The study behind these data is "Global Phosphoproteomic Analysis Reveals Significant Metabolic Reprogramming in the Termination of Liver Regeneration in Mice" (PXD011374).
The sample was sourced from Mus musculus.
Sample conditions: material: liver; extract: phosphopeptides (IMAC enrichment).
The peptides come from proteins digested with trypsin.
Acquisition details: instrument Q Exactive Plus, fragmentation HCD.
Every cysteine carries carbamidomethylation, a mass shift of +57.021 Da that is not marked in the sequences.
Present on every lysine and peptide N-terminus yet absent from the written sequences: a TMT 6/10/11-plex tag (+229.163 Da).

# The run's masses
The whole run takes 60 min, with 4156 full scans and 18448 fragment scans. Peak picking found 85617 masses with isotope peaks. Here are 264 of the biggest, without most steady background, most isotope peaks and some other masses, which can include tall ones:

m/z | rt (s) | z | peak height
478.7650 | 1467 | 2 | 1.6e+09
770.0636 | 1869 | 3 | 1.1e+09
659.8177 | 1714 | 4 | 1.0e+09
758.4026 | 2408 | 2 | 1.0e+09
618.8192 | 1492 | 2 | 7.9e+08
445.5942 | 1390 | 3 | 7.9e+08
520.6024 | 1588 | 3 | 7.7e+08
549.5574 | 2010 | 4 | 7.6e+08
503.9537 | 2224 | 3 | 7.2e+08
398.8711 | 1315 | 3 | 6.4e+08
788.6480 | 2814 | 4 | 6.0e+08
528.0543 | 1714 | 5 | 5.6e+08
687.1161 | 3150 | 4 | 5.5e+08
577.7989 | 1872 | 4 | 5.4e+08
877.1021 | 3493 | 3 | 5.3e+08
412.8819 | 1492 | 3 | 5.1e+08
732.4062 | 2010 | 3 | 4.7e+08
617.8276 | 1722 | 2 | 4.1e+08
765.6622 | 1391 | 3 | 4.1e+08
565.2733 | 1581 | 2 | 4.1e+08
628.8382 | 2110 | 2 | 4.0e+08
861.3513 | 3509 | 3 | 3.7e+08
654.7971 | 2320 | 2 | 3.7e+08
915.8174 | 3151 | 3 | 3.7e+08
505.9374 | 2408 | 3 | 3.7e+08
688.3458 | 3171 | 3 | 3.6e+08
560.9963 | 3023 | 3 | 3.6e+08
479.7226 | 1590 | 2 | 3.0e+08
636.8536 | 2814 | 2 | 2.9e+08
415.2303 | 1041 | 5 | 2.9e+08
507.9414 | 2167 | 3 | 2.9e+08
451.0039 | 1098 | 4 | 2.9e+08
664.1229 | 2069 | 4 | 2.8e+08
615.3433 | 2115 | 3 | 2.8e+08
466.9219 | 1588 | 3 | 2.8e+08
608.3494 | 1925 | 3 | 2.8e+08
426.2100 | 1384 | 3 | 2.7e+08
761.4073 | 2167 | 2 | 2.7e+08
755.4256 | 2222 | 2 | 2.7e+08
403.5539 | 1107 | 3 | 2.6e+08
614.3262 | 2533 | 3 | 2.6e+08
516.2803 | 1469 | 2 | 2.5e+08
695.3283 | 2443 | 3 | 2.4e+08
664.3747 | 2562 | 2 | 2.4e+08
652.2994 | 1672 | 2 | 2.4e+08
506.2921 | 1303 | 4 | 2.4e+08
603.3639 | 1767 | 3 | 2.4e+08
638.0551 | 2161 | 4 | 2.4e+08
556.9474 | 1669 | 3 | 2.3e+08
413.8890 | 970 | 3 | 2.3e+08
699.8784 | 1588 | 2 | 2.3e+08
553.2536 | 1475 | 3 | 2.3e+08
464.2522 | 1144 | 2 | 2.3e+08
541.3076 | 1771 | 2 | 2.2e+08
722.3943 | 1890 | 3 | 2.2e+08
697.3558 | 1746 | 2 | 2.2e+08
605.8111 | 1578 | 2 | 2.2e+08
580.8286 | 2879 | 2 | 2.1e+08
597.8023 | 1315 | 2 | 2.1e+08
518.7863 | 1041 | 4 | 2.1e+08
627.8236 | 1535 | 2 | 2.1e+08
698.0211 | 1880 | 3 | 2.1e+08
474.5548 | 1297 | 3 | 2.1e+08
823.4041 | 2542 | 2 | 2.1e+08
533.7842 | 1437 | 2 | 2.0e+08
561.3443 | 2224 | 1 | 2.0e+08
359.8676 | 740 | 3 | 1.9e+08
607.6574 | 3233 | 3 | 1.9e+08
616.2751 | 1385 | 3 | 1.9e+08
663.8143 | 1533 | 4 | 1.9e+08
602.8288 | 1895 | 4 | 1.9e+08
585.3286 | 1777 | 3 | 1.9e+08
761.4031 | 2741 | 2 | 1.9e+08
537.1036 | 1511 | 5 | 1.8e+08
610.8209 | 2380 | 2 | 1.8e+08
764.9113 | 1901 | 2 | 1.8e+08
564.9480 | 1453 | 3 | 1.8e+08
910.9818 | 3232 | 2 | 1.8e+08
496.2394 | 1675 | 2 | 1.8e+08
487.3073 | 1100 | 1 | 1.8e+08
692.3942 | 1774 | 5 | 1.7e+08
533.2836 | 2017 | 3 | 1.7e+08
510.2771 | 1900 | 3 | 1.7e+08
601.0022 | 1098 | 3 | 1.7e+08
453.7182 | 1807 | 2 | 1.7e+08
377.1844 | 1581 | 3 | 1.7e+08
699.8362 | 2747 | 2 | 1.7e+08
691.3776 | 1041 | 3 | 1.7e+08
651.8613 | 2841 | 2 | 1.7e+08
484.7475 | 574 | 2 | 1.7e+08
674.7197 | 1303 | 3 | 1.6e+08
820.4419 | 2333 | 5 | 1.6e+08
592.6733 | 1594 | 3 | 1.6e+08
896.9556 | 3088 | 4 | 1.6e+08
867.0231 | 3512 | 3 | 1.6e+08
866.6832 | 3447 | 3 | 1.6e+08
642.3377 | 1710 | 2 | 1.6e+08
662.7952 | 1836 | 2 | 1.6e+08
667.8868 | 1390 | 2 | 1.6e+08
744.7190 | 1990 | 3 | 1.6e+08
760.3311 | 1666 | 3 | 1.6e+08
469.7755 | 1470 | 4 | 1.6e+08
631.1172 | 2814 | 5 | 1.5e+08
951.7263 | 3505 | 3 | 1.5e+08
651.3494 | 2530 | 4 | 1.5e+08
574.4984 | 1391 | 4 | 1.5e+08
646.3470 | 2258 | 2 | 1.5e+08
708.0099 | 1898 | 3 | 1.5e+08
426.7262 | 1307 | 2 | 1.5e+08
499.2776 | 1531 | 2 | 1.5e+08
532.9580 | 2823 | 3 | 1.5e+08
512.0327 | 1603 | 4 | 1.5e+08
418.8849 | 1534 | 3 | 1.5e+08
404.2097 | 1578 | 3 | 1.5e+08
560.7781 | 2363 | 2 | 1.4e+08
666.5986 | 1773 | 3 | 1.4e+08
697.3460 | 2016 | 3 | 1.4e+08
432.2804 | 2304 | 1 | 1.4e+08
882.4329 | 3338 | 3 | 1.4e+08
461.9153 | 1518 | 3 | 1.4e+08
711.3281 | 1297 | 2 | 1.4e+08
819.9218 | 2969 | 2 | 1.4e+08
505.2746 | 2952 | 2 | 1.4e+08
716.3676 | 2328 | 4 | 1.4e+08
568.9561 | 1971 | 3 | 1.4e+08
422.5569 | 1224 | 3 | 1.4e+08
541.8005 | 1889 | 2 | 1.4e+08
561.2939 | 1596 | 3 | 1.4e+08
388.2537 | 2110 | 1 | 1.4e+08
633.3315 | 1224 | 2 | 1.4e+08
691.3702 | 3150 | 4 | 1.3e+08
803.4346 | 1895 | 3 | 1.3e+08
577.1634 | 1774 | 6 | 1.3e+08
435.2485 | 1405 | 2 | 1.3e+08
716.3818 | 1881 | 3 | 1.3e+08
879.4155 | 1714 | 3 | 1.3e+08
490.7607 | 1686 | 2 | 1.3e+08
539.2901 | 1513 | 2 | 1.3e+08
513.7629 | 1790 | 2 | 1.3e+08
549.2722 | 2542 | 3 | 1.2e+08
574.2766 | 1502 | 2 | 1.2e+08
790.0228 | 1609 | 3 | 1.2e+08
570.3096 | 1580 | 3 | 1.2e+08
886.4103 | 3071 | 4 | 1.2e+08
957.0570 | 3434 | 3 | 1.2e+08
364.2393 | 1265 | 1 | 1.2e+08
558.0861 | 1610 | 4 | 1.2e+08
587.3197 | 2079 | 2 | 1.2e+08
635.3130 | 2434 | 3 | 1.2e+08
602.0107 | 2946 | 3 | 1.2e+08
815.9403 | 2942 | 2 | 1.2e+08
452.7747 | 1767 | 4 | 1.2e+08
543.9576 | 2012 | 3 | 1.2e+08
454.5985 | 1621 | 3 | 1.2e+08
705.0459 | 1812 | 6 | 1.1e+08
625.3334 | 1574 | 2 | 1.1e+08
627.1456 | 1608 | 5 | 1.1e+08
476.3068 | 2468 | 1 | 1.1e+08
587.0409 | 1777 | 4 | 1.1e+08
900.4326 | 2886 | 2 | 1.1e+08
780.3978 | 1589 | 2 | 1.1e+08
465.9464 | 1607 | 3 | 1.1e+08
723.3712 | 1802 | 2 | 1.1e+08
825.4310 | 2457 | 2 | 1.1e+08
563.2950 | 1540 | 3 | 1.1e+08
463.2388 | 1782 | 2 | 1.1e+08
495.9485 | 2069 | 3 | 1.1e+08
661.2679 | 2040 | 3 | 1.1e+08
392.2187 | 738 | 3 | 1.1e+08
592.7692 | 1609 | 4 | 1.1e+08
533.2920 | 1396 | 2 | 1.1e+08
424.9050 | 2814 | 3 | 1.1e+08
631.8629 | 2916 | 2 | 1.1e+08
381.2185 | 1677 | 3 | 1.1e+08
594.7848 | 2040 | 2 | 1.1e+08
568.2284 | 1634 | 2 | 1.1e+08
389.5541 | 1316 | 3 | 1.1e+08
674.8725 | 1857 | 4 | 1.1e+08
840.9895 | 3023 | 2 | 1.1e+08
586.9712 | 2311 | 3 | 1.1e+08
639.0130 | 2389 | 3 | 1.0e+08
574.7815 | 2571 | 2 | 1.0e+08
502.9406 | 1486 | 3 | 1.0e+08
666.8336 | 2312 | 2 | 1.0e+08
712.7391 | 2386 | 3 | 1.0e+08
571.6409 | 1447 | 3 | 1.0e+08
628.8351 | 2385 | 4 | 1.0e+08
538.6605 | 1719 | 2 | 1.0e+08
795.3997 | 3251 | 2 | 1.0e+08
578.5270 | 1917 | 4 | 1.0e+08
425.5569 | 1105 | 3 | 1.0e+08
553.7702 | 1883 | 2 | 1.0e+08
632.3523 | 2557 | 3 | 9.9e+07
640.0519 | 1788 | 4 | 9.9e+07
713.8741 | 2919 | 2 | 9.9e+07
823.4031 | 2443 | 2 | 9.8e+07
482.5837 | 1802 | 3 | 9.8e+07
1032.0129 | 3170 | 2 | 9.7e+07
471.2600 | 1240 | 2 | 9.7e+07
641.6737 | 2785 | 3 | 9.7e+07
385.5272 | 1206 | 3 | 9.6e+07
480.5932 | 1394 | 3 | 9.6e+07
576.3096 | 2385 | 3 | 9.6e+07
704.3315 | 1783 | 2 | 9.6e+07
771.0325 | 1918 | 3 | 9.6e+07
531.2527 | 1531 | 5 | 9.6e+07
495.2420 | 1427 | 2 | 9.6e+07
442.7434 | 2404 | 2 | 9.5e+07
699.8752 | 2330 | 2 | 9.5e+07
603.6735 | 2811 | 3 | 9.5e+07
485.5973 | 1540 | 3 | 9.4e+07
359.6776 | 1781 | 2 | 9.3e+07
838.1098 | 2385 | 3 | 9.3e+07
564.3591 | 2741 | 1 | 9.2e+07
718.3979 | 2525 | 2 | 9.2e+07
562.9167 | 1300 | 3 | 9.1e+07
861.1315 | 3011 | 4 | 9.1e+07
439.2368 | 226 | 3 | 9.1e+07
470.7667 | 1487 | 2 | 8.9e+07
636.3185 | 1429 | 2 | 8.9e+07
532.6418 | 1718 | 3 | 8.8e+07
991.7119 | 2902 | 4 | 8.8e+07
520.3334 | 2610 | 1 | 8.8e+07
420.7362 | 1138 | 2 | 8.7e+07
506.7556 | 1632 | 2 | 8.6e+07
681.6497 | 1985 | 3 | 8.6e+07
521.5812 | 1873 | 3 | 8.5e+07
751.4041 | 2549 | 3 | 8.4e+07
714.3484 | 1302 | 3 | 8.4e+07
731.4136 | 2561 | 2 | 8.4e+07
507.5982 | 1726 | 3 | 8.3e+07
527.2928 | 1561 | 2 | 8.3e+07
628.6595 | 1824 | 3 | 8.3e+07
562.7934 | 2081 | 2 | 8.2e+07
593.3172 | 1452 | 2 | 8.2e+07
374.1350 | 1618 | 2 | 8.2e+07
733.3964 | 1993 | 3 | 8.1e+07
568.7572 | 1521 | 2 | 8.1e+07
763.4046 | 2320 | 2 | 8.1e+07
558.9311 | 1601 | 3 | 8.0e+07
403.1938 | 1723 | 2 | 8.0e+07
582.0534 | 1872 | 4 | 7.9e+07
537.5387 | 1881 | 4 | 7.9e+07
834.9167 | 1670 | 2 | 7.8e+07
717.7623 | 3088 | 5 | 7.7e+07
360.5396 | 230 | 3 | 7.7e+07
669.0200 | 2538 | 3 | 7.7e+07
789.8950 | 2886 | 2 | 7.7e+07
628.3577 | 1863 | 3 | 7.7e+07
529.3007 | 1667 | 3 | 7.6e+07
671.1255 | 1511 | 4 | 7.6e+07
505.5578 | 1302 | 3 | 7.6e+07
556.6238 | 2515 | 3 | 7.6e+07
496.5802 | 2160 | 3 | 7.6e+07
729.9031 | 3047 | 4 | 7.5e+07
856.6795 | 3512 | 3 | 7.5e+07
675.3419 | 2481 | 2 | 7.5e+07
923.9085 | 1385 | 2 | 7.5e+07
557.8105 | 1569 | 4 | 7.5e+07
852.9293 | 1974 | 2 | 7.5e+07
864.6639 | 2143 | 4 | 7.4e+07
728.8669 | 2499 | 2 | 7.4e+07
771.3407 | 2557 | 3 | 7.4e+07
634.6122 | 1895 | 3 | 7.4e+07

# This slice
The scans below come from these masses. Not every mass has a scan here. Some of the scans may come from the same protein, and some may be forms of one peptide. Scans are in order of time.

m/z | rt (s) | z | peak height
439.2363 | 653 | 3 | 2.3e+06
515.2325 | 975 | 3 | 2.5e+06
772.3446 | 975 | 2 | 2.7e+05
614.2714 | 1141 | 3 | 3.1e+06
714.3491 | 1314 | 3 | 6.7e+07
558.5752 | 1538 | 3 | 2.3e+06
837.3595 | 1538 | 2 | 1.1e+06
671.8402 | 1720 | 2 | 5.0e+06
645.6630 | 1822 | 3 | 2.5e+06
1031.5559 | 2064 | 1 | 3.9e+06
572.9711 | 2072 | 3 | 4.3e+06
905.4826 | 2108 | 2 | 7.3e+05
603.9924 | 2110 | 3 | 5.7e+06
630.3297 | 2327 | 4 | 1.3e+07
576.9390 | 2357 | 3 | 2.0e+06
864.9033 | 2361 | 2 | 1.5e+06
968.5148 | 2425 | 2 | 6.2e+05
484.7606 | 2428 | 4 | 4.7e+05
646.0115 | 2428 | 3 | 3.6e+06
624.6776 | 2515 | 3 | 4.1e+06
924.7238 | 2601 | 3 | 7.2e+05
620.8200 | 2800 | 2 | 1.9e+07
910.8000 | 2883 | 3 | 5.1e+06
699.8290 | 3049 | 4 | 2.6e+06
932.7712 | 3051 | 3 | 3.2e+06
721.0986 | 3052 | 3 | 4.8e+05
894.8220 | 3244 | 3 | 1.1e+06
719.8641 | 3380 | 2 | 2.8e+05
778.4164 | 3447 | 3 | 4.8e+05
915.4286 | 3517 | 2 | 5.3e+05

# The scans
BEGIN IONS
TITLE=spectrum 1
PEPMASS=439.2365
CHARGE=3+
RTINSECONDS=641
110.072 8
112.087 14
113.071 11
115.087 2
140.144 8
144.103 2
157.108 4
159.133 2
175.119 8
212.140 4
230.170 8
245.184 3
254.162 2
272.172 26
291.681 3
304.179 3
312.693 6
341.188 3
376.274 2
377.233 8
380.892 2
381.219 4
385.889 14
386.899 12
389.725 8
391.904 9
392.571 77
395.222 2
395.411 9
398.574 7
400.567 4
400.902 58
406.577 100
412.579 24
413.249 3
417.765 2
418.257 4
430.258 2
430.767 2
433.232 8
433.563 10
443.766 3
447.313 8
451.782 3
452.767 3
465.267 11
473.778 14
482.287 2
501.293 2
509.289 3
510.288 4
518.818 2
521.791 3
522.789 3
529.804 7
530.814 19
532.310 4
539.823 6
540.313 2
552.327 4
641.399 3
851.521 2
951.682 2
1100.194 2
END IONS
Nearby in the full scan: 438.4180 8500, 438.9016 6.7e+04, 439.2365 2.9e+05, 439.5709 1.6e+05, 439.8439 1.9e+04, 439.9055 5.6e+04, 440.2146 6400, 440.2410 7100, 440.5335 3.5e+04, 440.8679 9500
Fragment ions: none
Hits: unassigned

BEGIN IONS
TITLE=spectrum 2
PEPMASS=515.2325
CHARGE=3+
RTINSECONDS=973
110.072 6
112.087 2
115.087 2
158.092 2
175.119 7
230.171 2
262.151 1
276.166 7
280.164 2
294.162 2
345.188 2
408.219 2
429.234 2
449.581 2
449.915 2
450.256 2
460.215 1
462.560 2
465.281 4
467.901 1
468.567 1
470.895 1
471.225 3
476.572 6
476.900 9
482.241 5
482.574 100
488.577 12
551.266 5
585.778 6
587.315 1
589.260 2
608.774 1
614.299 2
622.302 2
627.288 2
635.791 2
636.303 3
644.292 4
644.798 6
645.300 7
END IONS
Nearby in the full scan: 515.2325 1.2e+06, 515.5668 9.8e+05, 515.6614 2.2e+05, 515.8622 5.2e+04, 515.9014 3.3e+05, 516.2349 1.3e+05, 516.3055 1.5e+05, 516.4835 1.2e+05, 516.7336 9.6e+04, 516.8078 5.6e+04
Fragment ions:
y1 +R 175.12
y2 +T 276.17
b2 +YG 450.26
b3 +H 587.32
b3++ 294.16
b5++ +NR 429.23
b7++ +ED 551.27
y1-NH3 158.09
y3-H3PO4 345.19
y4-H3PO4 460.22
y5-H3PO4 589.26
b8-H3PO4++ 585.78
b9-H3PO4++ 636.30
parent-H3PO4+++ 482.57
immonium H 110.07
immonium R-NH3 112.09
intact tag 230.17
Hits:
* YGHNREDS(+79.97)TR [0.98]
Protein: G-protein coupled receptor-associated protein LMBRD2 (Lmbrd2, Q8C561)

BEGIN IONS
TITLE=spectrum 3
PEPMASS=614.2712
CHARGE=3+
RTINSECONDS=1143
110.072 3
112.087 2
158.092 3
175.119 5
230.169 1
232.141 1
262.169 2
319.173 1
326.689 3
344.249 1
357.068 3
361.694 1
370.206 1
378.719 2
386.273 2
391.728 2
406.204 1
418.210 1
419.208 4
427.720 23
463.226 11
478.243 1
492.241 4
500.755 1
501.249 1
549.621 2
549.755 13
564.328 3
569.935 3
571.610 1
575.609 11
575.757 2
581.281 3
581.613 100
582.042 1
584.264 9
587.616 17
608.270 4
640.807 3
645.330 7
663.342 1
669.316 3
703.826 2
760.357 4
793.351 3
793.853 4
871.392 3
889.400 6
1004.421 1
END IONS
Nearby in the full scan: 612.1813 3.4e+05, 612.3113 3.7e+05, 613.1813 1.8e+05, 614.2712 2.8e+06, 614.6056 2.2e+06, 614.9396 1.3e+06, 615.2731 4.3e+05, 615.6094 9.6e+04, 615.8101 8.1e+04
Fragment ions:
y1 +R 175.12
y2 +G 232.14
y3 +S 319.17
y4 +S 406.20
y5 +G 463.23
b1 +R 386.27
b2++ +H 262.17
b3++ +E 326.69
b4++ +S 370.21
b5++ +D 427.72
b6++ +E 492.24
b7++ +D 549.76
y1-NH3 158.09
y7-H3PO4 645.33
y8-H3PO4 760.36
y9-H3PO4 889.40
y10-H3PO4 1004.42
b4-NH3++ 361.69
b5-NH3++ 419.21
b8-H3PO4++ 584.26
b9-H3PO4++ 640.81
b10-H3PO4++ 669.32
parent-H3PO4+++ 581.61
parent-H2O+++ 608.27
immonium H 110.07
immonium R-NH3 112.09
intact tag 230.17
Hits:
* RHESDEDS(+79.97)LGSSGR [0.99]
Protein: Eukaryotic elongation factor 2 kinase (Eef2k, O08796)

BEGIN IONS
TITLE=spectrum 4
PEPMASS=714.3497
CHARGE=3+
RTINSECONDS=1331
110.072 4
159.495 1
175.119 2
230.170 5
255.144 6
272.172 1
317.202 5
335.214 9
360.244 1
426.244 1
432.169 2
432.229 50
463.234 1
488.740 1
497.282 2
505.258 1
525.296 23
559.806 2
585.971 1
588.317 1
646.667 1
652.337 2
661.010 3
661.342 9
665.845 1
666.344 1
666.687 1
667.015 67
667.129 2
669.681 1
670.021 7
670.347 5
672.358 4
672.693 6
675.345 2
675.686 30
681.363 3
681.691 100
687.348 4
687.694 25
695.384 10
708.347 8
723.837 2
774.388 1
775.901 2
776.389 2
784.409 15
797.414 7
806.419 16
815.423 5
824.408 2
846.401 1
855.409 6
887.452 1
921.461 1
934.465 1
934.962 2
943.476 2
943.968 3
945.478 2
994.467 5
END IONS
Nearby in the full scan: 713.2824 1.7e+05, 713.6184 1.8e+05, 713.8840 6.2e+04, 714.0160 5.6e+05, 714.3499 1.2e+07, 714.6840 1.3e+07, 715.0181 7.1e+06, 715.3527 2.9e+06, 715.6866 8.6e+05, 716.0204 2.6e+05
Fragment ions: none
Hits: unassigned

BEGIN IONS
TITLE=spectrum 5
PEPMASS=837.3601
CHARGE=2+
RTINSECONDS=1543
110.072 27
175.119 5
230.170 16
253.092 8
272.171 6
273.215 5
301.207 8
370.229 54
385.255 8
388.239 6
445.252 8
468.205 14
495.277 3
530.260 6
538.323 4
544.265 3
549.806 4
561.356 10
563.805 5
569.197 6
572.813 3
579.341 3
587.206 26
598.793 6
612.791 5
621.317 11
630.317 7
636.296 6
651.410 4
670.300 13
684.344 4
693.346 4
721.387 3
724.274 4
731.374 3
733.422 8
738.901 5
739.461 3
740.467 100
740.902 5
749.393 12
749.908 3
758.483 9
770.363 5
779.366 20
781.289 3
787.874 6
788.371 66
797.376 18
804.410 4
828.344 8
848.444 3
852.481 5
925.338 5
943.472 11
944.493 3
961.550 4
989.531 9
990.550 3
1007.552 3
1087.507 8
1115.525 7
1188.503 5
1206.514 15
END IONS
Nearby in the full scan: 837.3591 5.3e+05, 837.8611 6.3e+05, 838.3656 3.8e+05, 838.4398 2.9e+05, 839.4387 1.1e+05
Fragment ions:
y6 587.21
y7 +H 724.27
y8 +G 781.29
y10 +GS 925.34
y13 +PAL 1206.51
b1 +A 301.21
b2 +S(+79.97) 468.21
b4 +PA 636.30
b9 1087.51
b9++ 544.27
b10++ +H 612.79
b11++ +D 670.30
y6-H2O 569.20
y13-H2O 1188.50
b2-H3PO4 370.23
b4-H3PO4 538.32
b5-H3PO4 651.41
b5-H2O 731.37
b8-H3PO4 852.48
b9-H3PO4 989.53
b9-H3PO4++ 495.28
b10-H3PO4++ 563.81
b11-H3PO4++ 621.32
b13-H3PO4++ 693.35
a1 273.22
parent-H3PO4++ 788.37
parent-H2O++ 828.34
internal HD 253.09
immonium H 110.07
intact tag 230.17
Hits:
* AS(+79.97)PALGSGHHDGSGD [0.99]
Protein: Mitochondrial import receptor subunit TOM70 (Tomm70, Q9CZW5)

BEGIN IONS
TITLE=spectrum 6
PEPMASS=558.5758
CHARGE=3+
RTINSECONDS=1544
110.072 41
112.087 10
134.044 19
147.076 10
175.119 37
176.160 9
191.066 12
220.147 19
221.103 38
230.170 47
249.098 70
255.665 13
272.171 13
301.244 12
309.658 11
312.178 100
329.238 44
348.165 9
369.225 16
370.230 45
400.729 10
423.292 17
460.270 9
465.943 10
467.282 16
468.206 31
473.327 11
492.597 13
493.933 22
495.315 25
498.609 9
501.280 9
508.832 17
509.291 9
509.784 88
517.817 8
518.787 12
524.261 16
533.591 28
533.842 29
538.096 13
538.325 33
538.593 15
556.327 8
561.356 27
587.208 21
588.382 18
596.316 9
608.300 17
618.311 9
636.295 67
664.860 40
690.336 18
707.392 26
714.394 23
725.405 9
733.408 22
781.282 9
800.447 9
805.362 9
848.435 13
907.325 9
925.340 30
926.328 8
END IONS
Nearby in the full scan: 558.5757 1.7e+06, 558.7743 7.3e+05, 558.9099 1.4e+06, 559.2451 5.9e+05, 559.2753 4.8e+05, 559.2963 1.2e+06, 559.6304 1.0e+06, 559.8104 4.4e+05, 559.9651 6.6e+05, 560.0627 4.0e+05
The same neutral mass as scan 5, at another charge and at about the same time. Recurring here: that scan's b2, b4, y6, y8 and y10.
Fragment ions:
y1 +D 134.04
y2 +G 191.07
y6 587.21
y8 +GH 781.28
y10 +GS 925.34
b2 +AS(+79.97) 468.21
b4 +PA 636.30
y10-H2O 907.33
b2-H3PO4 370.23
b3-H3PO4 467.28
a4 608.30
immonium H 110.07
intact tag 230.17
Hits:
* AS(+79.97)PALGSGHHDGSGD [0.99]
Protein: Mitochondrial import receptor subunit TOM70 (Tomm70, Q9CZW5)

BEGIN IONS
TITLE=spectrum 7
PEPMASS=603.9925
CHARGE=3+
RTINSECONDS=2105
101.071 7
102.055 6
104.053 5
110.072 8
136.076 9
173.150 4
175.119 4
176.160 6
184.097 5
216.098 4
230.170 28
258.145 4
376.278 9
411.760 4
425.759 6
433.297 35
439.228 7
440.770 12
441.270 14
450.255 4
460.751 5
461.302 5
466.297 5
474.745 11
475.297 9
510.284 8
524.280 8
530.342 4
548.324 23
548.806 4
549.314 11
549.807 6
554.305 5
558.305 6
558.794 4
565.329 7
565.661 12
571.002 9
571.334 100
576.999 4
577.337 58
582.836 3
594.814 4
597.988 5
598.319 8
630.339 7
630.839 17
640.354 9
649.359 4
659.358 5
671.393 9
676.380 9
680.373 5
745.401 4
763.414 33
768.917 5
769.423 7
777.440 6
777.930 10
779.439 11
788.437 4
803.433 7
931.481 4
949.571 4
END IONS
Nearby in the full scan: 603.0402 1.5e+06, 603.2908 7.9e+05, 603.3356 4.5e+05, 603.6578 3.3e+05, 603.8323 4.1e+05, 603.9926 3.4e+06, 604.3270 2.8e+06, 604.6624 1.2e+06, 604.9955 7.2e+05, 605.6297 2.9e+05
Fragment ions:
y1 +K 376.28
y2 +G 433.30
y3 +D 548.32
y4 +Q 676.38
b4 763.41
b5++ +N 439.23
b6++ +A 474.75
b7++ +V 524.28
y4-NH3 659.36
b4-H2O 745.40
b6-H3PO4++ 425.76
b7-H3PO4 949.57
b7-H3PO4++ 475.30
b8-H2O++ 558.79
b9-H3PO4++ 582.84
b10-H3PO4++ 640.35
parent-H3PO4+++ 571.33
parent-H2O+++ 597.99
parent-NH3+++ 598.32
internal SQ 216.10
internal AVS 258.15
immonium Q 101.07
intact tag 230.17
Hits:
* S(+79.97)RPLNAVSQDGK [0.99]
Protein: Y-box-binding protein 3 (Ybx3, Q9JKB3)

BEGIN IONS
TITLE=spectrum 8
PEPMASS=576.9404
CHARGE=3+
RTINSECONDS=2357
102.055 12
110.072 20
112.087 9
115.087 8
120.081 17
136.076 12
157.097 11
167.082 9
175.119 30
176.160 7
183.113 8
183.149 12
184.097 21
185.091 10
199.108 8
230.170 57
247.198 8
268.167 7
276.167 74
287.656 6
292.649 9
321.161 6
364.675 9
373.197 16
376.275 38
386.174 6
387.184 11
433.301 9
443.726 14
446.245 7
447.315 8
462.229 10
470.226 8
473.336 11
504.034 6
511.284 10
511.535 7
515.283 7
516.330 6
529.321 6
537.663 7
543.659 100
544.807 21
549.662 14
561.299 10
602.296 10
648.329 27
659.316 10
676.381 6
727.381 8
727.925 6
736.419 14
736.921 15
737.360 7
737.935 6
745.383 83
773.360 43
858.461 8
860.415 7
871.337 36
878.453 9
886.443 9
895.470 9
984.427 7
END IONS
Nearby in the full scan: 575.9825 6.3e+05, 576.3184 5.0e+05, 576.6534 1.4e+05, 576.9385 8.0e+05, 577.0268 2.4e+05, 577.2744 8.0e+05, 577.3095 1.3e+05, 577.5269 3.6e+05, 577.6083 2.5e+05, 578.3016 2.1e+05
Fragment ions:
y1 +R 175.12
y2 +T 276.17
y4 +AD 462.23
y5 +V 561.30
y6 +S 648.33
y7 +P 745.38
y7++ 373.20
y8 +L 858.46
b2 +SE 446.25
b6 871.34
b7 +L 984.43
y7-H2O 727.38
b4-H3PO4 602.30
b5-H3PO4 659.32
b6-H3PO4 773.36
b7-H3PO4 886.44
internal PSVAD 470.23
immonium E 102.06
immonium R-NH3 112.09
intact tag 230.17
Hits:
* SES(+79.97)SGNLPSVADTR [0.60]
* SESS(+79.97)GNLPSVADTR [0.40]
Protein: A-kinase anchor protein 1, mitochondrial (Akap1, O08715)

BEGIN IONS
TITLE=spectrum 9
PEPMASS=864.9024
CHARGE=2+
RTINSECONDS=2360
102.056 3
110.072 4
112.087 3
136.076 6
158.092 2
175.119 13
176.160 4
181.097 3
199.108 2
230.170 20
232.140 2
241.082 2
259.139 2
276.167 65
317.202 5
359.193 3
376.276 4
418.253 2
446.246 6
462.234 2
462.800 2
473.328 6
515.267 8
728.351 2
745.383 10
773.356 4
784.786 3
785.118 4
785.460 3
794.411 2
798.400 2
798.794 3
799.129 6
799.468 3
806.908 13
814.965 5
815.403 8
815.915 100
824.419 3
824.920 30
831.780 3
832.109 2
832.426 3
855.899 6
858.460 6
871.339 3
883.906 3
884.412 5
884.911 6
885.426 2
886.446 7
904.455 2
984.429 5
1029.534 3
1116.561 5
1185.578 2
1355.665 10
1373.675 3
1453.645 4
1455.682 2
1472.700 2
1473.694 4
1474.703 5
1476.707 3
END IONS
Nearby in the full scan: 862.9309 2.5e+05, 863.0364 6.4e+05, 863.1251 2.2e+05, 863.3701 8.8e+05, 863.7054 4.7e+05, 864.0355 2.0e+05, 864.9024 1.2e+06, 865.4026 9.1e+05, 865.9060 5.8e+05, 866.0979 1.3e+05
Fragment ions:
y1 +R 175.12
y2 +T 276.17
y4 +AD 462.23
y7 +PSV 745.38
y8 +L 858.46
y10 +GN 1029.53
y10++ 515.27
y11 +S 1116.56
b1 +S 317.20
b2 +E 446.25
b6 871.34
b7 +L 984.43
b12 1453.65
y1-NH3 158.09
y2-NH3 259.14
y7-NH3 728.35
y12-H3PO4 1185.58
b6-H3PO4 773.36
b7-H3PO4 886.45
b12-H3PO4 1355.67
a2 418.25
parent-H3PO4++ 815.92
parent-H2O++ 855.90
immonium E 102.06
immonium R-NH3 112.09
intact tag 230.17
Hits:
* SES(+79.97)SGNLPSVADTR [0.95]
Protein: A-kinase anchor protein 1, mitochondrial (Akap1, O08715)

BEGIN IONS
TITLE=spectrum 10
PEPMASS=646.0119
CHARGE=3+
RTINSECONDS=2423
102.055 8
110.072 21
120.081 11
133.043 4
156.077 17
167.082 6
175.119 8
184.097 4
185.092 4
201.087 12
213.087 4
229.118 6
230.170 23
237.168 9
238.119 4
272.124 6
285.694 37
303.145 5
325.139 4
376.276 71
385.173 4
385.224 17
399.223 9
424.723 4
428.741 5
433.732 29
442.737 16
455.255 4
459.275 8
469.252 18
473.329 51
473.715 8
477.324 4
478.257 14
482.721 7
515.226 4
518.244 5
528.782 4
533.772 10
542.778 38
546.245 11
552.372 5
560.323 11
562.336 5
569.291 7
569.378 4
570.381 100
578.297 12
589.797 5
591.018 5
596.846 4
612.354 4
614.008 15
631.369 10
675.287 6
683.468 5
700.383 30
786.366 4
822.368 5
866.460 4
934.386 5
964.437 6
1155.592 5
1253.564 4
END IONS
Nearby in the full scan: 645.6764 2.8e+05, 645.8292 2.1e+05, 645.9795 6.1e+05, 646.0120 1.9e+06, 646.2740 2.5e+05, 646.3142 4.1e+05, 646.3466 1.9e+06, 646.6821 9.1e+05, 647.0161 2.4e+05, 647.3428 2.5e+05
Fragment ions:
y1 +K 376.28
y2 +P 473.33
y2++ 237.17
y3 +P 570.38
y3++ 285.69
y4 +L 683.47
b3 +TGA 459.28
b4 +T 560.32
b11 1253.56
y3-H2O 552.37
b6-H3PO4 700.38
b8-H2O 964.44
b11-H3PO4 1155.59
internal PS-H2O 167.08
internal PS 185.09
internal AE 201.09
internal AEA 272.12
internal PSAE 385.17
internal PSAEAL 569.29
immonium E 102.06
intact tag 230.17
Hits:
* TGATAS(+79.97)PSAEALPPK [0.98]
Protein: A-kinase anchor protein 1, mitochondrial (Akap1, O08715)

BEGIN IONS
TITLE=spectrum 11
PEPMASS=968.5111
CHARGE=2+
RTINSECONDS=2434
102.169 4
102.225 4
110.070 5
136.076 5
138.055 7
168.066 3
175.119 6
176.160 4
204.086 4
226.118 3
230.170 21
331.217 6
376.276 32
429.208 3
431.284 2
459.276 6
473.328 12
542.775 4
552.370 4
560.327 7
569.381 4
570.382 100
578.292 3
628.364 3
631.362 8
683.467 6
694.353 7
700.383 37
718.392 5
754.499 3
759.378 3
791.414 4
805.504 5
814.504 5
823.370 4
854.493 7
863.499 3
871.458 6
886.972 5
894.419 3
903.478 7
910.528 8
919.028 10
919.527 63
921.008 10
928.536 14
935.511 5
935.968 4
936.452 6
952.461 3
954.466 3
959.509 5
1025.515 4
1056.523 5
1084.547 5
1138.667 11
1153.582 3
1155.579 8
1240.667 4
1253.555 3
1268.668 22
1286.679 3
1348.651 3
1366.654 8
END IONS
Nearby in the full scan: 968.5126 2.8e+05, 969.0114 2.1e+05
The same neutral mass as scan 10, at another charge and at about the same time. Recurring here: scan 10's b3, b4, b11, y1, y2, y3 and y4.
Fragment ions:
y1 +K 376.28
y2 +P 473.33
y3 +P 570.38
y4 +L 683.47
y5 +A 754.50
y9 1138.67
b1 +T 331.22
b3 +GA 459.28
b4 +T 560.33
b5 +A 631.36
b11 1253.56
b12 +L 1366.65
y3-H2O 552.37
b6-H3PO4 700.38
b10-H3PO4 1084.55
b11-H3PO4 1155.58
b12-H3PO4 1268.67
a3 431.28
parent-H3PO4++ 919.53
parent-H2O++ 959.51
intact tag 230.17
Hits:
* TGATAS(+79.97)PSAEALPPK [0.95]
* TGATASPS(+79.97)AEALPPK [0.05]
Protein: A-kinase anchor protein 1, mitochondrial (Akap1, O08715)

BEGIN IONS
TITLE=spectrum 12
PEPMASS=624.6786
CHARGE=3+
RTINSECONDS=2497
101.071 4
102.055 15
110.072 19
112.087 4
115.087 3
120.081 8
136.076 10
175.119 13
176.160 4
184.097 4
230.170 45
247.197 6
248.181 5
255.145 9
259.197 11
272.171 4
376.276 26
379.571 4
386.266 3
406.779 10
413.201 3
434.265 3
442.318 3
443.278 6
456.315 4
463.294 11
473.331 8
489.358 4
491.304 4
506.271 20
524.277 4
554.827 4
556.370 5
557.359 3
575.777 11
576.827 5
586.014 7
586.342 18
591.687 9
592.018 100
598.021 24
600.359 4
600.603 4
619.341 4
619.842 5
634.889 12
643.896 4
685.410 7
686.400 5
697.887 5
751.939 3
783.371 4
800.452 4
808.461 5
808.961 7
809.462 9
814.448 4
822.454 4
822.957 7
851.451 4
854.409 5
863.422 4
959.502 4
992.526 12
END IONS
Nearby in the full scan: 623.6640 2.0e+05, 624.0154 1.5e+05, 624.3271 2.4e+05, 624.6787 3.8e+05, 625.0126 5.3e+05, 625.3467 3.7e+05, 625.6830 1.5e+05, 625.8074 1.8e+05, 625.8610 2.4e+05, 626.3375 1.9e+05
Fragment ions:
y1 +R 175.12
y2 +P 272.17
y4 +SF 506.27
y7 +LED 863.42
b1 +R 386.27
y2-NH3 255.15
b3-H3PO4++ 406.78
b4-H3PO4++ 456.32
b7-H3PO4++ 634.89
b9-H3PO4++ 751.94
parent-H3PO4+++ 592.02
immonium E 102.06
immonium R-NH3 112.09
immonium F 120.08
intact tag 230.17
Hits:
* RKS(+79.97)VLEDSFPR [0.99]
Protein: Interferon alpha/beta receptor 2 (Ifnar2, O35664)

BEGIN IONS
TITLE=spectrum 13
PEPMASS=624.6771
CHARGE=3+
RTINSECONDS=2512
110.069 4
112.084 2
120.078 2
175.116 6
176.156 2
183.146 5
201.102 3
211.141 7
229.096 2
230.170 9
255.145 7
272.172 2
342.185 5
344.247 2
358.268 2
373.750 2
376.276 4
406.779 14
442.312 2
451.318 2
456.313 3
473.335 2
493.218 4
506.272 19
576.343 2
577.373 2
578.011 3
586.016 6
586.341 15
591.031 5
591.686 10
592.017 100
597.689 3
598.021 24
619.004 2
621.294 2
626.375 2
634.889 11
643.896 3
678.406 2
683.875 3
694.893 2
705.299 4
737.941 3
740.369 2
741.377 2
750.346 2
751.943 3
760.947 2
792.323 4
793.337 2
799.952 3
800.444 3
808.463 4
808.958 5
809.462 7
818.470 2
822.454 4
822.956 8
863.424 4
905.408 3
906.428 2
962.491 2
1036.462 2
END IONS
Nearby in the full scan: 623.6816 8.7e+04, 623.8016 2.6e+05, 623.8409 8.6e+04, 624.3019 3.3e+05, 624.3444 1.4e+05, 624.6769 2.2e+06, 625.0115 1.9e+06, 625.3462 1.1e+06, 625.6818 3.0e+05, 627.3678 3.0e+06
Same precursor as scan 12 and at about the same time. The peaks in common include scan 12's y1, y2, y4 and y7.
Fragment ions:
y1 +R 175.12
y2 +P 272.17
y4 +SF 506.27
y5 +D 621.29
y6 +E 750.35
y7 +L 863.42
y8 +V 962.49
b7++ 683.88
y2-NH3 255.15
y10-H3PO4++ 694.89
b3-H3PO4++ 406.78
b4-H3PO4++ 456.31
b6-H3PO4++ 577.37
b7-H3PO4++ 634.89
b8-H3PO4++ 678.41
b9-H3PO4++ 751.94
parent-H3PO4+++ 592.02
parent-NH3+++ 619.00
immonium F 120.08
intact tag 230.17
Hits:
* RKS(+79.97)VLEDSFPR [0.99]
Protein: Interferon alpha/beta receptor 2 (Ifnar2, O35664)

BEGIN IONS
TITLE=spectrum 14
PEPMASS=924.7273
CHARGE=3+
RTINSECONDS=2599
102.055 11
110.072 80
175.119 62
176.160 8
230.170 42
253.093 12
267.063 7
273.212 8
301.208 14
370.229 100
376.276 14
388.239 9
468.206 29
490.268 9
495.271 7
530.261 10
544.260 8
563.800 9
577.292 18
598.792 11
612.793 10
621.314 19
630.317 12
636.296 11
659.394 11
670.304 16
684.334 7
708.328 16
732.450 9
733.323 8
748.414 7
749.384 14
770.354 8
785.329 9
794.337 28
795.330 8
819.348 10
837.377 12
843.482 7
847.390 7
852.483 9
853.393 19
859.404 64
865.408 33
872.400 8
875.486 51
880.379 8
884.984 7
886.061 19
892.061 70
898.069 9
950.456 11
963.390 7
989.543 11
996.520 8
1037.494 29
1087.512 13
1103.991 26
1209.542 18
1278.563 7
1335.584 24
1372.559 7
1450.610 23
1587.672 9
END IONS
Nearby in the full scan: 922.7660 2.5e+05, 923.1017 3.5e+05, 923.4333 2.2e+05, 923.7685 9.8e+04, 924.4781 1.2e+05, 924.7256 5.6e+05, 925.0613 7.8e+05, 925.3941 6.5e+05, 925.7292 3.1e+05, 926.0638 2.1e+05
Compared with scan 5, this peptide measures about 1098.45 Da heavier. Recurring here: scan 5's b1, b2, b4, b9, b9++, b10++ and b11++.
Fragment ions:
y1 +R 175.12
y5 577.29
y6 +M 708.33
y7 +E 837.38
y9 +SL 1037.49
y11 +GD 1209.54
b1 +A 301.21
b2 +S(+79.97) 468.21
b4 +PA 636.30
b5 +L 749.38
b8 +GSG 950.46
b9 +H 1087.51
b9++ 544.26
b10++ +H 612.79
b11++ +D 670.30
y12-H3PO4 1278.56
y13-H3PO4 1335.58
y14-H3PO4 1450.61
y15-H3PO4 1587.67
y15-H3PO4++ 794.34
y22-H3PO4++ 1103.99
b2-H3PO4 370.23
b8-H3PO4 852.48
b9-H3PO4 989.54
b9-H3PO4++ 495.27
b10-H3PO4++ 563.80
b11-H3PO4++ 621.31
b13-H3PO4++ 733.32
b15-H3PO4++ 819.35
a1 273.21
parent-H3PO4+++ 892.06
internal HD 253.09
immonium E 102.06
immonium H 110.07
intact tag 230.17
Hits:
* AS(+79.97)PALGSGHHDGS(+79.97)GDSLEMSSLDR [0.99]
Protein: Mitochondrial import receptor subunit TOM70 (Tomm70, Q9CZW5)

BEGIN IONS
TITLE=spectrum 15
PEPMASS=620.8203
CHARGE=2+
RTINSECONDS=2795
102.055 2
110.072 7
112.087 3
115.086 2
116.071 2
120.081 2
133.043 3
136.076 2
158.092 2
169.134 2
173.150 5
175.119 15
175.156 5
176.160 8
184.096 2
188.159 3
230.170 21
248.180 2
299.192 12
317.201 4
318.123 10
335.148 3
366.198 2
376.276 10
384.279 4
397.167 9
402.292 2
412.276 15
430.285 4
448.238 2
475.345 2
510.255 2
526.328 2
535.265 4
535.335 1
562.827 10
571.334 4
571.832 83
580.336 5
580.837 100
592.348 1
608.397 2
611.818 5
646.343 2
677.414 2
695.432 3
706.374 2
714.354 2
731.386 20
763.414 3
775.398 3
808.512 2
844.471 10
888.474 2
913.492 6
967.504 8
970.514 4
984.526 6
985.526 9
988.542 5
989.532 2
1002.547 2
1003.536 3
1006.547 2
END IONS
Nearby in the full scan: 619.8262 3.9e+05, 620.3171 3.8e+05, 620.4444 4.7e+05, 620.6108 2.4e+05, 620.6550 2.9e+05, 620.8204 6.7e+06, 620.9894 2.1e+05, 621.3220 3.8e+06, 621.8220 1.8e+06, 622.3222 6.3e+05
Fragment ions:
y1 +R 175.12
y2 +C 335.15
y3 +I 448.24
y4 +S 535.27
y6 +PV 731.39
y6++ 366.20
y7 +L 844.47
b1 +S(+79.97) 397.17
b2 +L 510.26
b4 +PV 706.37
y1-NH3 158.09
y2-NH3 318.12
y6-NH3 714.35
b2-H3PO4 412.28
b4-H3PO4 608.40
b5-H3PO4 695.43
b5-H2O 775.40
b6-H3PO4 808.51
b6-H2O 888.47
parent-H3PO4++ 571.83
parent-H2O++ 611.82
immonium R-NH3 112.09
immonium C(cam) 133.04
intact tag 230.17
Hits:
* S(+79.97)LPVSICR [0.99]
Protein: SAM and SH3 domain-containing protein 1 (Sash1, P59808)

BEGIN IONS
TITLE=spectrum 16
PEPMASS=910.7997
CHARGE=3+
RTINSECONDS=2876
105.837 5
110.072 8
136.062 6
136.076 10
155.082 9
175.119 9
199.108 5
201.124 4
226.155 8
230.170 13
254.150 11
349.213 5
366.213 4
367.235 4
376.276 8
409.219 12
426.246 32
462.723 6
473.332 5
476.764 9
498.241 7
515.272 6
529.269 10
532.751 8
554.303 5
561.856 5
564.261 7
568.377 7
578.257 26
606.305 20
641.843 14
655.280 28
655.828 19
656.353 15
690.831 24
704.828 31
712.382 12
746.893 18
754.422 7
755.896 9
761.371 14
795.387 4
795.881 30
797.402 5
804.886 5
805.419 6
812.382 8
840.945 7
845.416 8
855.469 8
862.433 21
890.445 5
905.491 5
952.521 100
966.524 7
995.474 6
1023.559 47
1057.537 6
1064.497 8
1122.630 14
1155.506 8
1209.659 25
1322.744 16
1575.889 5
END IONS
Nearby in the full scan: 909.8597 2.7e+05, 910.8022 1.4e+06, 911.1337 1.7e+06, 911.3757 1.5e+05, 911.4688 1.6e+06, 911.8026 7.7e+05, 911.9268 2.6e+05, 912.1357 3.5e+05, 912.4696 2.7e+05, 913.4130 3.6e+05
Fragment ions:
y1 +R 175.12
y4 +PPG 426.25
y5 +Q 554.30
y7 +VT 754.42
y8 +T 855.47
y9 +P 952.52
y9++ 476.76
y10 +A 1023.56
y11 +V 1122.63
y12 +S 1209.66
y13 +L 1322.74
y16 +PGV 1575.89
b5++ 462.72
b6 +A 995.47
b6++ 498.24
b7 +C 1155.51
b7++ 578.26
b10++ +PGV 704.83
b11++ +L 761.37
b12++ +S 804.89
y4-NH3 409.22
b3-H3PO4 568.38
b4-H3PO4++ 349.21
b7-H3PO4 1057.54
b7-H3PO4++ 529.27
b9-H3PO4++ 606.31
b11-H3PO4++ 712.38
b12-H3PO4++ 755.90
b12-H2O++ 795.88
b13-H2O++ 845.42
b14-H3PO4++ 840.95
internal PG 155.08
internal PT 199.11
internal LS 201.12
internal PGV 254.15
internal PGVL 367.24
intact tag 230.17
Hits:
* RLS(+79.97)EEACPGVLSVAPTVTQPPGR [0.99]
Protein: A-kinase anchor protein 1, mitochondrial (Akap1, O08715)

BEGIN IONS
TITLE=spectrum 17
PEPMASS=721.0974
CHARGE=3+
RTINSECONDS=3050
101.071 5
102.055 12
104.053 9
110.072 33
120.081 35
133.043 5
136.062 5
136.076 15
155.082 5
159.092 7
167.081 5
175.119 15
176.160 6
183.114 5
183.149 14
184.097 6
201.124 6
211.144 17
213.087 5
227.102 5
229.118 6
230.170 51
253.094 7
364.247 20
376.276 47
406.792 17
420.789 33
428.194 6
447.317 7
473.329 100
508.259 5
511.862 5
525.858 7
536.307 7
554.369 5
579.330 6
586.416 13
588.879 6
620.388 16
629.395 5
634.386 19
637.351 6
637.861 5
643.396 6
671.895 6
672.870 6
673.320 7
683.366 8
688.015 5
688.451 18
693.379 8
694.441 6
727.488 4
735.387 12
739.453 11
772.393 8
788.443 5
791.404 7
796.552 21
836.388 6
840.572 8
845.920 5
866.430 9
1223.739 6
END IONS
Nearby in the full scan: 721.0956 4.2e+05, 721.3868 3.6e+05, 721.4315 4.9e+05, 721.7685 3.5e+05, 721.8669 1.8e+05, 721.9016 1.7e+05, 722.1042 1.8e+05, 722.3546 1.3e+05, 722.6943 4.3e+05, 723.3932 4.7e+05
Fragment ions:
y1 +K 376.28
y2 +P 473.33
y3 +L 586.42
y5 +PL 796.55
y9 1223.74
b8++ 683.37
b10++ +PL 788.44
b3-H3PO4 727.49
b3-H3PO4++ 364.25
b4-H3PO4 840.57
b4-H3PO4++ 420.79
b6-H3PO4++ 525.86
b7-H3PO4++ 554.37
b8-H3PO4++ 634.39
b10-H3PO4++ 739.45
internal IP-CO 183.15
internal IP 211.14
internal PLGC 428.19
immonium C(cam) 133.04
intact tag 230.17
Hits:
* AKS(+79.97)IPLGCPLLPK [0.99]
Protein: A-kinase anchor protein 1, mitochondrial (Akap1, O08715)

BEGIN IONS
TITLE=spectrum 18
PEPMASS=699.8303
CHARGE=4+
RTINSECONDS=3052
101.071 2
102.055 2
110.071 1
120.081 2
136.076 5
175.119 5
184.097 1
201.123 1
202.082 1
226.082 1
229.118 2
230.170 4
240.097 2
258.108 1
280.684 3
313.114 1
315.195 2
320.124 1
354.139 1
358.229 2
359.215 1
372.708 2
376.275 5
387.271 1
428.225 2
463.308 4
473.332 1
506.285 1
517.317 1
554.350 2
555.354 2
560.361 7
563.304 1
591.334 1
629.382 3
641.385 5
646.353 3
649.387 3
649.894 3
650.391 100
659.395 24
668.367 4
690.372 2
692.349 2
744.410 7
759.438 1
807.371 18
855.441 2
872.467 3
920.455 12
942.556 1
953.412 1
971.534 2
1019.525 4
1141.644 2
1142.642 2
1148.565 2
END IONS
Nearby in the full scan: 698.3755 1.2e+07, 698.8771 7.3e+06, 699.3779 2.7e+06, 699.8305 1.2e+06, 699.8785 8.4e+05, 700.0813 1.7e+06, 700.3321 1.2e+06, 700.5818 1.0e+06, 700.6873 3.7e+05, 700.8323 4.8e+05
Fragment ions:
y1 +K 376.28
y2 +S 463.31
y3 +P 560.36
y3++ 280.68
b1 +E 359.22
b2 +F 506.29
b3 +G 563.30
b4 +E 692.35
b5 +D 807.37
b6 +L 920.46
b7 +V 1019.53
b8 +E 1148.57
y4-H3PO4 629.38
y4-H3PO4++ 315.20
y5-H3PO4 744.41
y5-H3PO4++ 372.71
y6-H3PO4 872.47
y6-NH3 953.41
y7-H3PO4 971.53
immonium Q 101.07
immonium E 102.06
immonium F 120.08
immonium Y 136.08
intact tag 230.17
Hits:
* EFGEDLVEQNSSYVQDS(+79.97)PSK [0.99]
Protein: mRNA cap guanine-N(7) methyltransferase (Rnmt, Q9D0L8)

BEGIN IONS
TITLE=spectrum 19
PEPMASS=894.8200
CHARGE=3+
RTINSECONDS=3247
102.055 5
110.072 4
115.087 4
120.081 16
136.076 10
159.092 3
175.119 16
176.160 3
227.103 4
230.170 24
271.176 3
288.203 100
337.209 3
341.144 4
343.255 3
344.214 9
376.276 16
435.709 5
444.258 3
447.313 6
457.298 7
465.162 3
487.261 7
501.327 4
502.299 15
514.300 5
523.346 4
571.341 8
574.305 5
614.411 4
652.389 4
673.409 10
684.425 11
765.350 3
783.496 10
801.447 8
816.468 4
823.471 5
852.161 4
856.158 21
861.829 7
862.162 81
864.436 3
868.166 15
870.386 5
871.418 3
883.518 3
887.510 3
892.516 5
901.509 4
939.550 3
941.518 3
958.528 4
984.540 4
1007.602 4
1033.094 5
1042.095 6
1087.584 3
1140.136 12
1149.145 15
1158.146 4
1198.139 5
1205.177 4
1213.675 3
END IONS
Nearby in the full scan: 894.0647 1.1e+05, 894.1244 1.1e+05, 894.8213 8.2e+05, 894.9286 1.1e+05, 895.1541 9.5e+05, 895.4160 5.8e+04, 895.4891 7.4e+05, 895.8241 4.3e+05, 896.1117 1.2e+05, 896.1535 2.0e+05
Fragment ions:
y1 +R 175.12
y2 +L 288.20
y4 +VD 502.30
y7 +LAD 801.45
y13++ 823.47
b1 +N 344.21
b2 +L 457.30
b3 +N 571.34
b4 +L 684.43
b5 +V 783.50
b18++ 1198.14
y2-NH3 271.18
b7-H3PO4 939.55
b13-H3PO4++ 892.52
b16-H3PO4++ 1042.10
b18-H3PO4++ 1149.15
parent-H3PO4+++ 862.16
internal SIKD 673.41
intact tag 230.17
Hits:
* NLNLVSS(+79.97)TASIKDLADVDLR [0.50]
* NLNLVS(+79.97)STASIKDLADVDLR [0.45]
Protein: Rho GTPase-activating protein 35 (Arhgap35, Q91YM2)

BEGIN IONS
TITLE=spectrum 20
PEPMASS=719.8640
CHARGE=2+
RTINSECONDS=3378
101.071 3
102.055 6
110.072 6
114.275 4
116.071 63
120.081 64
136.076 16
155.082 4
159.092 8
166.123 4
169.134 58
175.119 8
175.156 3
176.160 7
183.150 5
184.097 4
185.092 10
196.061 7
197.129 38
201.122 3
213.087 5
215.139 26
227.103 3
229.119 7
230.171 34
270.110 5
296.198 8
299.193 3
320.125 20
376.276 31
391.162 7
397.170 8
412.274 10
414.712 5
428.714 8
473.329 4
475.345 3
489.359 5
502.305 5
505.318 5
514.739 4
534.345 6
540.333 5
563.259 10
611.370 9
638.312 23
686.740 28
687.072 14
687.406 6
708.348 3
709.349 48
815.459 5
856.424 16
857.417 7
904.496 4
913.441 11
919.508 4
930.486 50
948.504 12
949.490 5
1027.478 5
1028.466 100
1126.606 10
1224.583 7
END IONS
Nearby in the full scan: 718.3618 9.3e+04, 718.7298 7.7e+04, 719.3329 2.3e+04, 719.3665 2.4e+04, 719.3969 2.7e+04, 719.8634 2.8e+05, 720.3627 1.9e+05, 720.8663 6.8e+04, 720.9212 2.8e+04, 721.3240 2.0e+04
Fragment ions:
y1 +P 116.07
y2 +V 215.14
b1 +S(+79.97) 397.17
b3 +IQ 638.31
b4 +A 709.35
b5 +F 856.42
b6 +G 913.44
b7 +D 1028.47
b9 +PV 1224.58
y2-H2O 197.13
y3-H2O 296.20
b2-H3PO4 412.27
b3-H3PO4 540.33
b4-H3PO4 611.37
b6-H3PO4 815.46
b7-H3PO4 930.49
b9-H3PO4 1126.61
internal DP-CO 185.09
internal DP 213.09
internal GDP 270.11
internal FGD 320.13
internal AFGD 391.16
immonium Q 101.07
immonium F 120.08
intact tag 230.17
Hits:
* S(+79.97)IQAFGDPVVP [0.99]
Protein: Glucokinase regulatory protein (Gckr, Q91X44)

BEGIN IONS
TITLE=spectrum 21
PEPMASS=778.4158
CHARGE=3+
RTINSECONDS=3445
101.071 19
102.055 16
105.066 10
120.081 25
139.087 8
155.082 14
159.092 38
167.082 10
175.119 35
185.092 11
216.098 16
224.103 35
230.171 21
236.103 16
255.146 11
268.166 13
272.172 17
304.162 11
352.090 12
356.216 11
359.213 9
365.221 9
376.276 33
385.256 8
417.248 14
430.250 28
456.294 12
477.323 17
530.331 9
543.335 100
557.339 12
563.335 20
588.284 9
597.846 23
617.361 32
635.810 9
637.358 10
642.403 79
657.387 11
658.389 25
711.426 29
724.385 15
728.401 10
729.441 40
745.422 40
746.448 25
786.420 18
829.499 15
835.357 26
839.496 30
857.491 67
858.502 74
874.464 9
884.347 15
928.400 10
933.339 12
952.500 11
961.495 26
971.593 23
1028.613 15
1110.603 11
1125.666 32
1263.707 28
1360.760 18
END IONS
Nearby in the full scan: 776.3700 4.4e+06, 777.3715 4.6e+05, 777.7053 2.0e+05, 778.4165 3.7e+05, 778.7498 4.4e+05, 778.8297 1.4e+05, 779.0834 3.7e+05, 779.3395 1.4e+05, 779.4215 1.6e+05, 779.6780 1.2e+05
Fragment ions:
y1 +R 175.12
y2 +E 304.16
y3 +L 417.25
y4 +L 530.33
y5 +S 617.36
y6 +Q 745.42
y7 +L 858.50
y8 +L 971.59
y9 +G 1028.61
y10 +P 1125.67
y10++ 563.34
y17++ 952.50
b1 +E 359.21
b2 +A 430.25
b3 +L 543.34
b4 +V 642.40
b5 +S 729.44
b6 +Q 857.49
y6-NH3 728.40
y11-H3PO4++ 597.85
b5-H2O 711.43
b9-H3PO4 1110.60
a6 829.50
internal PG 155.08
internal PS-H2O 167.08
internal PS 185.09
internal SQ 216.10
internal PGL 268.17
internal PSS(+79.97) 352.09
internal LLE 356.22
immonium Q 101.07
immonium E 102.06
intact tag 230.17
Hits:
* EALVSQPSS(+79.97)PGLLQSLLER [0.90]
* EALVSQPS(+79.97)SPGLLQSLLER [0.05]
Protein: Lysine-specific demethylase 5C (Kdm5c, P41230)

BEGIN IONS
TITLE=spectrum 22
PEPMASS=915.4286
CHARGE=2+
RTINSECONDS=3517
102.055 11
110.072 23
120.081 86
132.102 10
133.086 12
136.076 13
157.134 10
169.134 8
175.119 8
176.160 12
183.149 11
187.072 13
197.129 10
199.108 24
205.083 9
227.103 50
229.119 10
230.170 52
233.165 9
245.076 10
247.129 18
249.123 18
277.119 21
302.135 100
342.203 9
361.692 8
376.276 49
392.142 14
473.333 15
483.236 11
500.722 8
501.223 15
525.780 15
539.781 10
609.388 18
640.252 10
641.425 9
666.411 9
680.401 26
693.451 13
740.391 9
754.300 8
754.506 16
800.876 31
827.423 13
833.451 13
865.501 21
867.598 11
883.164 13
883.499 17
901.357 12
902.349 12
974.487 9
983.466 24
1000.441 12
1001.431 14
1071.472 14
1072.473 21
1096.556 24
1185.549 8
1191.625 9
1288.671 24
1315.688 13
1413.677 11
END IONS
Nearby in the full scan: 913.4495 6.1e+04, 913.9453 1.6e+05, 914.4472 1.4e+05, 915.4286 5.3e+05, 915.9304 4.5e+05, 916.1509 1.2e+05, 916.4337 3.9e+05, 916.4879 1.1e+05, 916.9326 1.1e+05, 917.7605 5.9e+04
Fragment ions:
y1 +I 132.10
y2 +D 247.13
b4 740.39
b5 +S 827.42
y2-H2O 229.12
y9-H2O 1072.47
b7-H3PO4 983.47
b8-H3PO4 1096.56
immonium E 102.06
immonium F 120.08
immonium Y 136.08
intact tag 230.17
Hits:
* YLSM(+15.99)SSS(+79.97)IIFEDI [0.60]
* YLSM(+15.99)SS(+79.97)SIIFEDI [0.35]
Protein: G-protein coupled receptor-associated protein LMBRD2 (Lmbrd2, Q8C561)

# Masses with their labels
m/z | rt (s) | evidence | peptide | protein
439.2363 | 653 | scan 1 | not assigned | -
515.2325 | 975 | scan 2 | YGHNREDS(+79.97)TR | Lmbrd2
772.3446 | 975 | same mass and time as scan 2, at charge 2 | YGHNREDS(+79.97)TR | Lmbrd2
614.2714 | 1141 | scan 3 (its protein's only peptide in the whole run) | RHESDEDS(+79.97)LGSSGR | Eef2k (rests on one peptide)
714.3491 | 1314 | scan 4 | not assigned | -
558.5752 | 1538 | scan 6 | AS(+79.97)PALGSGHHDGSGD | Tomm70
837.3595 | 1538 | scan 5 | AS(+79.97)PALGSGHHDGSGD | Tomm70
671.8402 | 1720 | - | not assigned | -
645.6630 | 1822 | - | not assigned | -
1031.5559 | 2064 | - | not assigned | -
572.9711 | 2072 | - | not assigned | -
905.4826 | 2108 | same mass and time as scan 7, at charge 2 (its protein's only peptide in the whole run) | S(+79.97)RPLNAVSQDGK | Ybx3 (rests on one peptide)
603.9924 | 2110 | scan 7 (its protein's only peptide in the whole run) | S(+79.97)RPLNAVSQDGK | Ybx3 (rests on one peptide)
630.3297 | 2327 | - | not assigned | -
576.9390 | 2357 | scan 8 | SES(+79.97)SGNLPSVADTR (site uncertain) | Akap1
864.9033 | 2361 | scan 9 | SES(+79.97)SGNLPSVADTR | Akap1
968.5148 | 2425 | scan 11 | TGATAS(+79.97)PSAEALPPK (site uncertain) | Akap1
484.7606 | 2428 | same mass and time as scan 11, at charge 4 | TGATAS(+79.97)PSAEALPPK (site uncertain) | Akap1
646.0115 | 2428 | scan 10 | TGATAS(+79.97)PSAEALPPK | Akap1
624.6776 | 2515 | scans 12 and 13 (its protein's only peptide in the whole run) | RKS(+79.97)VLEDSFPR | Ifnar2 (rests on one peptide)
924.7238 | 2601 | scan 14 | AS(+79.97)PALGSGHHDGS(+79.97)GDSLEMSSLDR | Tomm70
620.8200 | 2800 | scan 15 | S(+79.97)LPVSICR | Sash1
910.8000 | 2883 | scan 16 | RLS(+79.97)EEACPGVLSVAPTVTQPPGR | Akap1
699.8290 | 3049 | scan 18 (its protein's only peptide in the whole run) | EFGEDLVEQNSSYVQDS(+79.97)PSK | Rnmt (rests on one peptide)
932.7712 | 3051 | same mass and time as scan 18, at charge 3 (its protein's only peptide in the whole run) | EFGEDLVEQNSSYVQDS(+79.97)PSK | Rnmt (rests on one peptide)
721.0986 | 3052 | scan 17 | AKS(+79.97)IPLGCPLLPK | Akap1
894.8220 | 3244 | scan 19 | NLNLVSS(+79.97)TASIKDLADVDLR (site uncertain) | Arhgap35
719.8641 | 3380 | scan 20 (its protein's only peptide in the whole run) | S(+79.97)IQAFGDPVVP | Gckr (rests on one peptide)
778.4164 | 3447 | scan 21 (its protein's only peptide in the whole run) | EALVSQPSS(+79.97)PGLLQSLLER (site uncertain) | Kdm5c (rests on one peptide)
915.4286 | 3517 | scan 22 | YLSM(+15.99)SSS(+79.97)IIFEDI (site uncertain) | Lmbrd2

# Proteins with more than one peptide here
- Scans 2 and 22: 2 peptides of G-protein coupled receptor-associated protein LMBRD2 (Lmbrd2, Q8C561). These scans cover residues 603-612 and 682-694 of its 694 residues.
- Scans 5, 6 and 14: 2 peptides of Mitochondrial import receptor subunit TOM70 (Tomm70, Q9CZW5). These scans cover residues 93-116 of its 611 residues.
- Scans 8, 9, 10, 11, 16 and 17: 4 peptides of A-kinase anchor protein 1, mitochondrial (Akap1, O08715). These scans cover residues 53-75, 101-114, 136-148 and 373-387 of its 857 residues.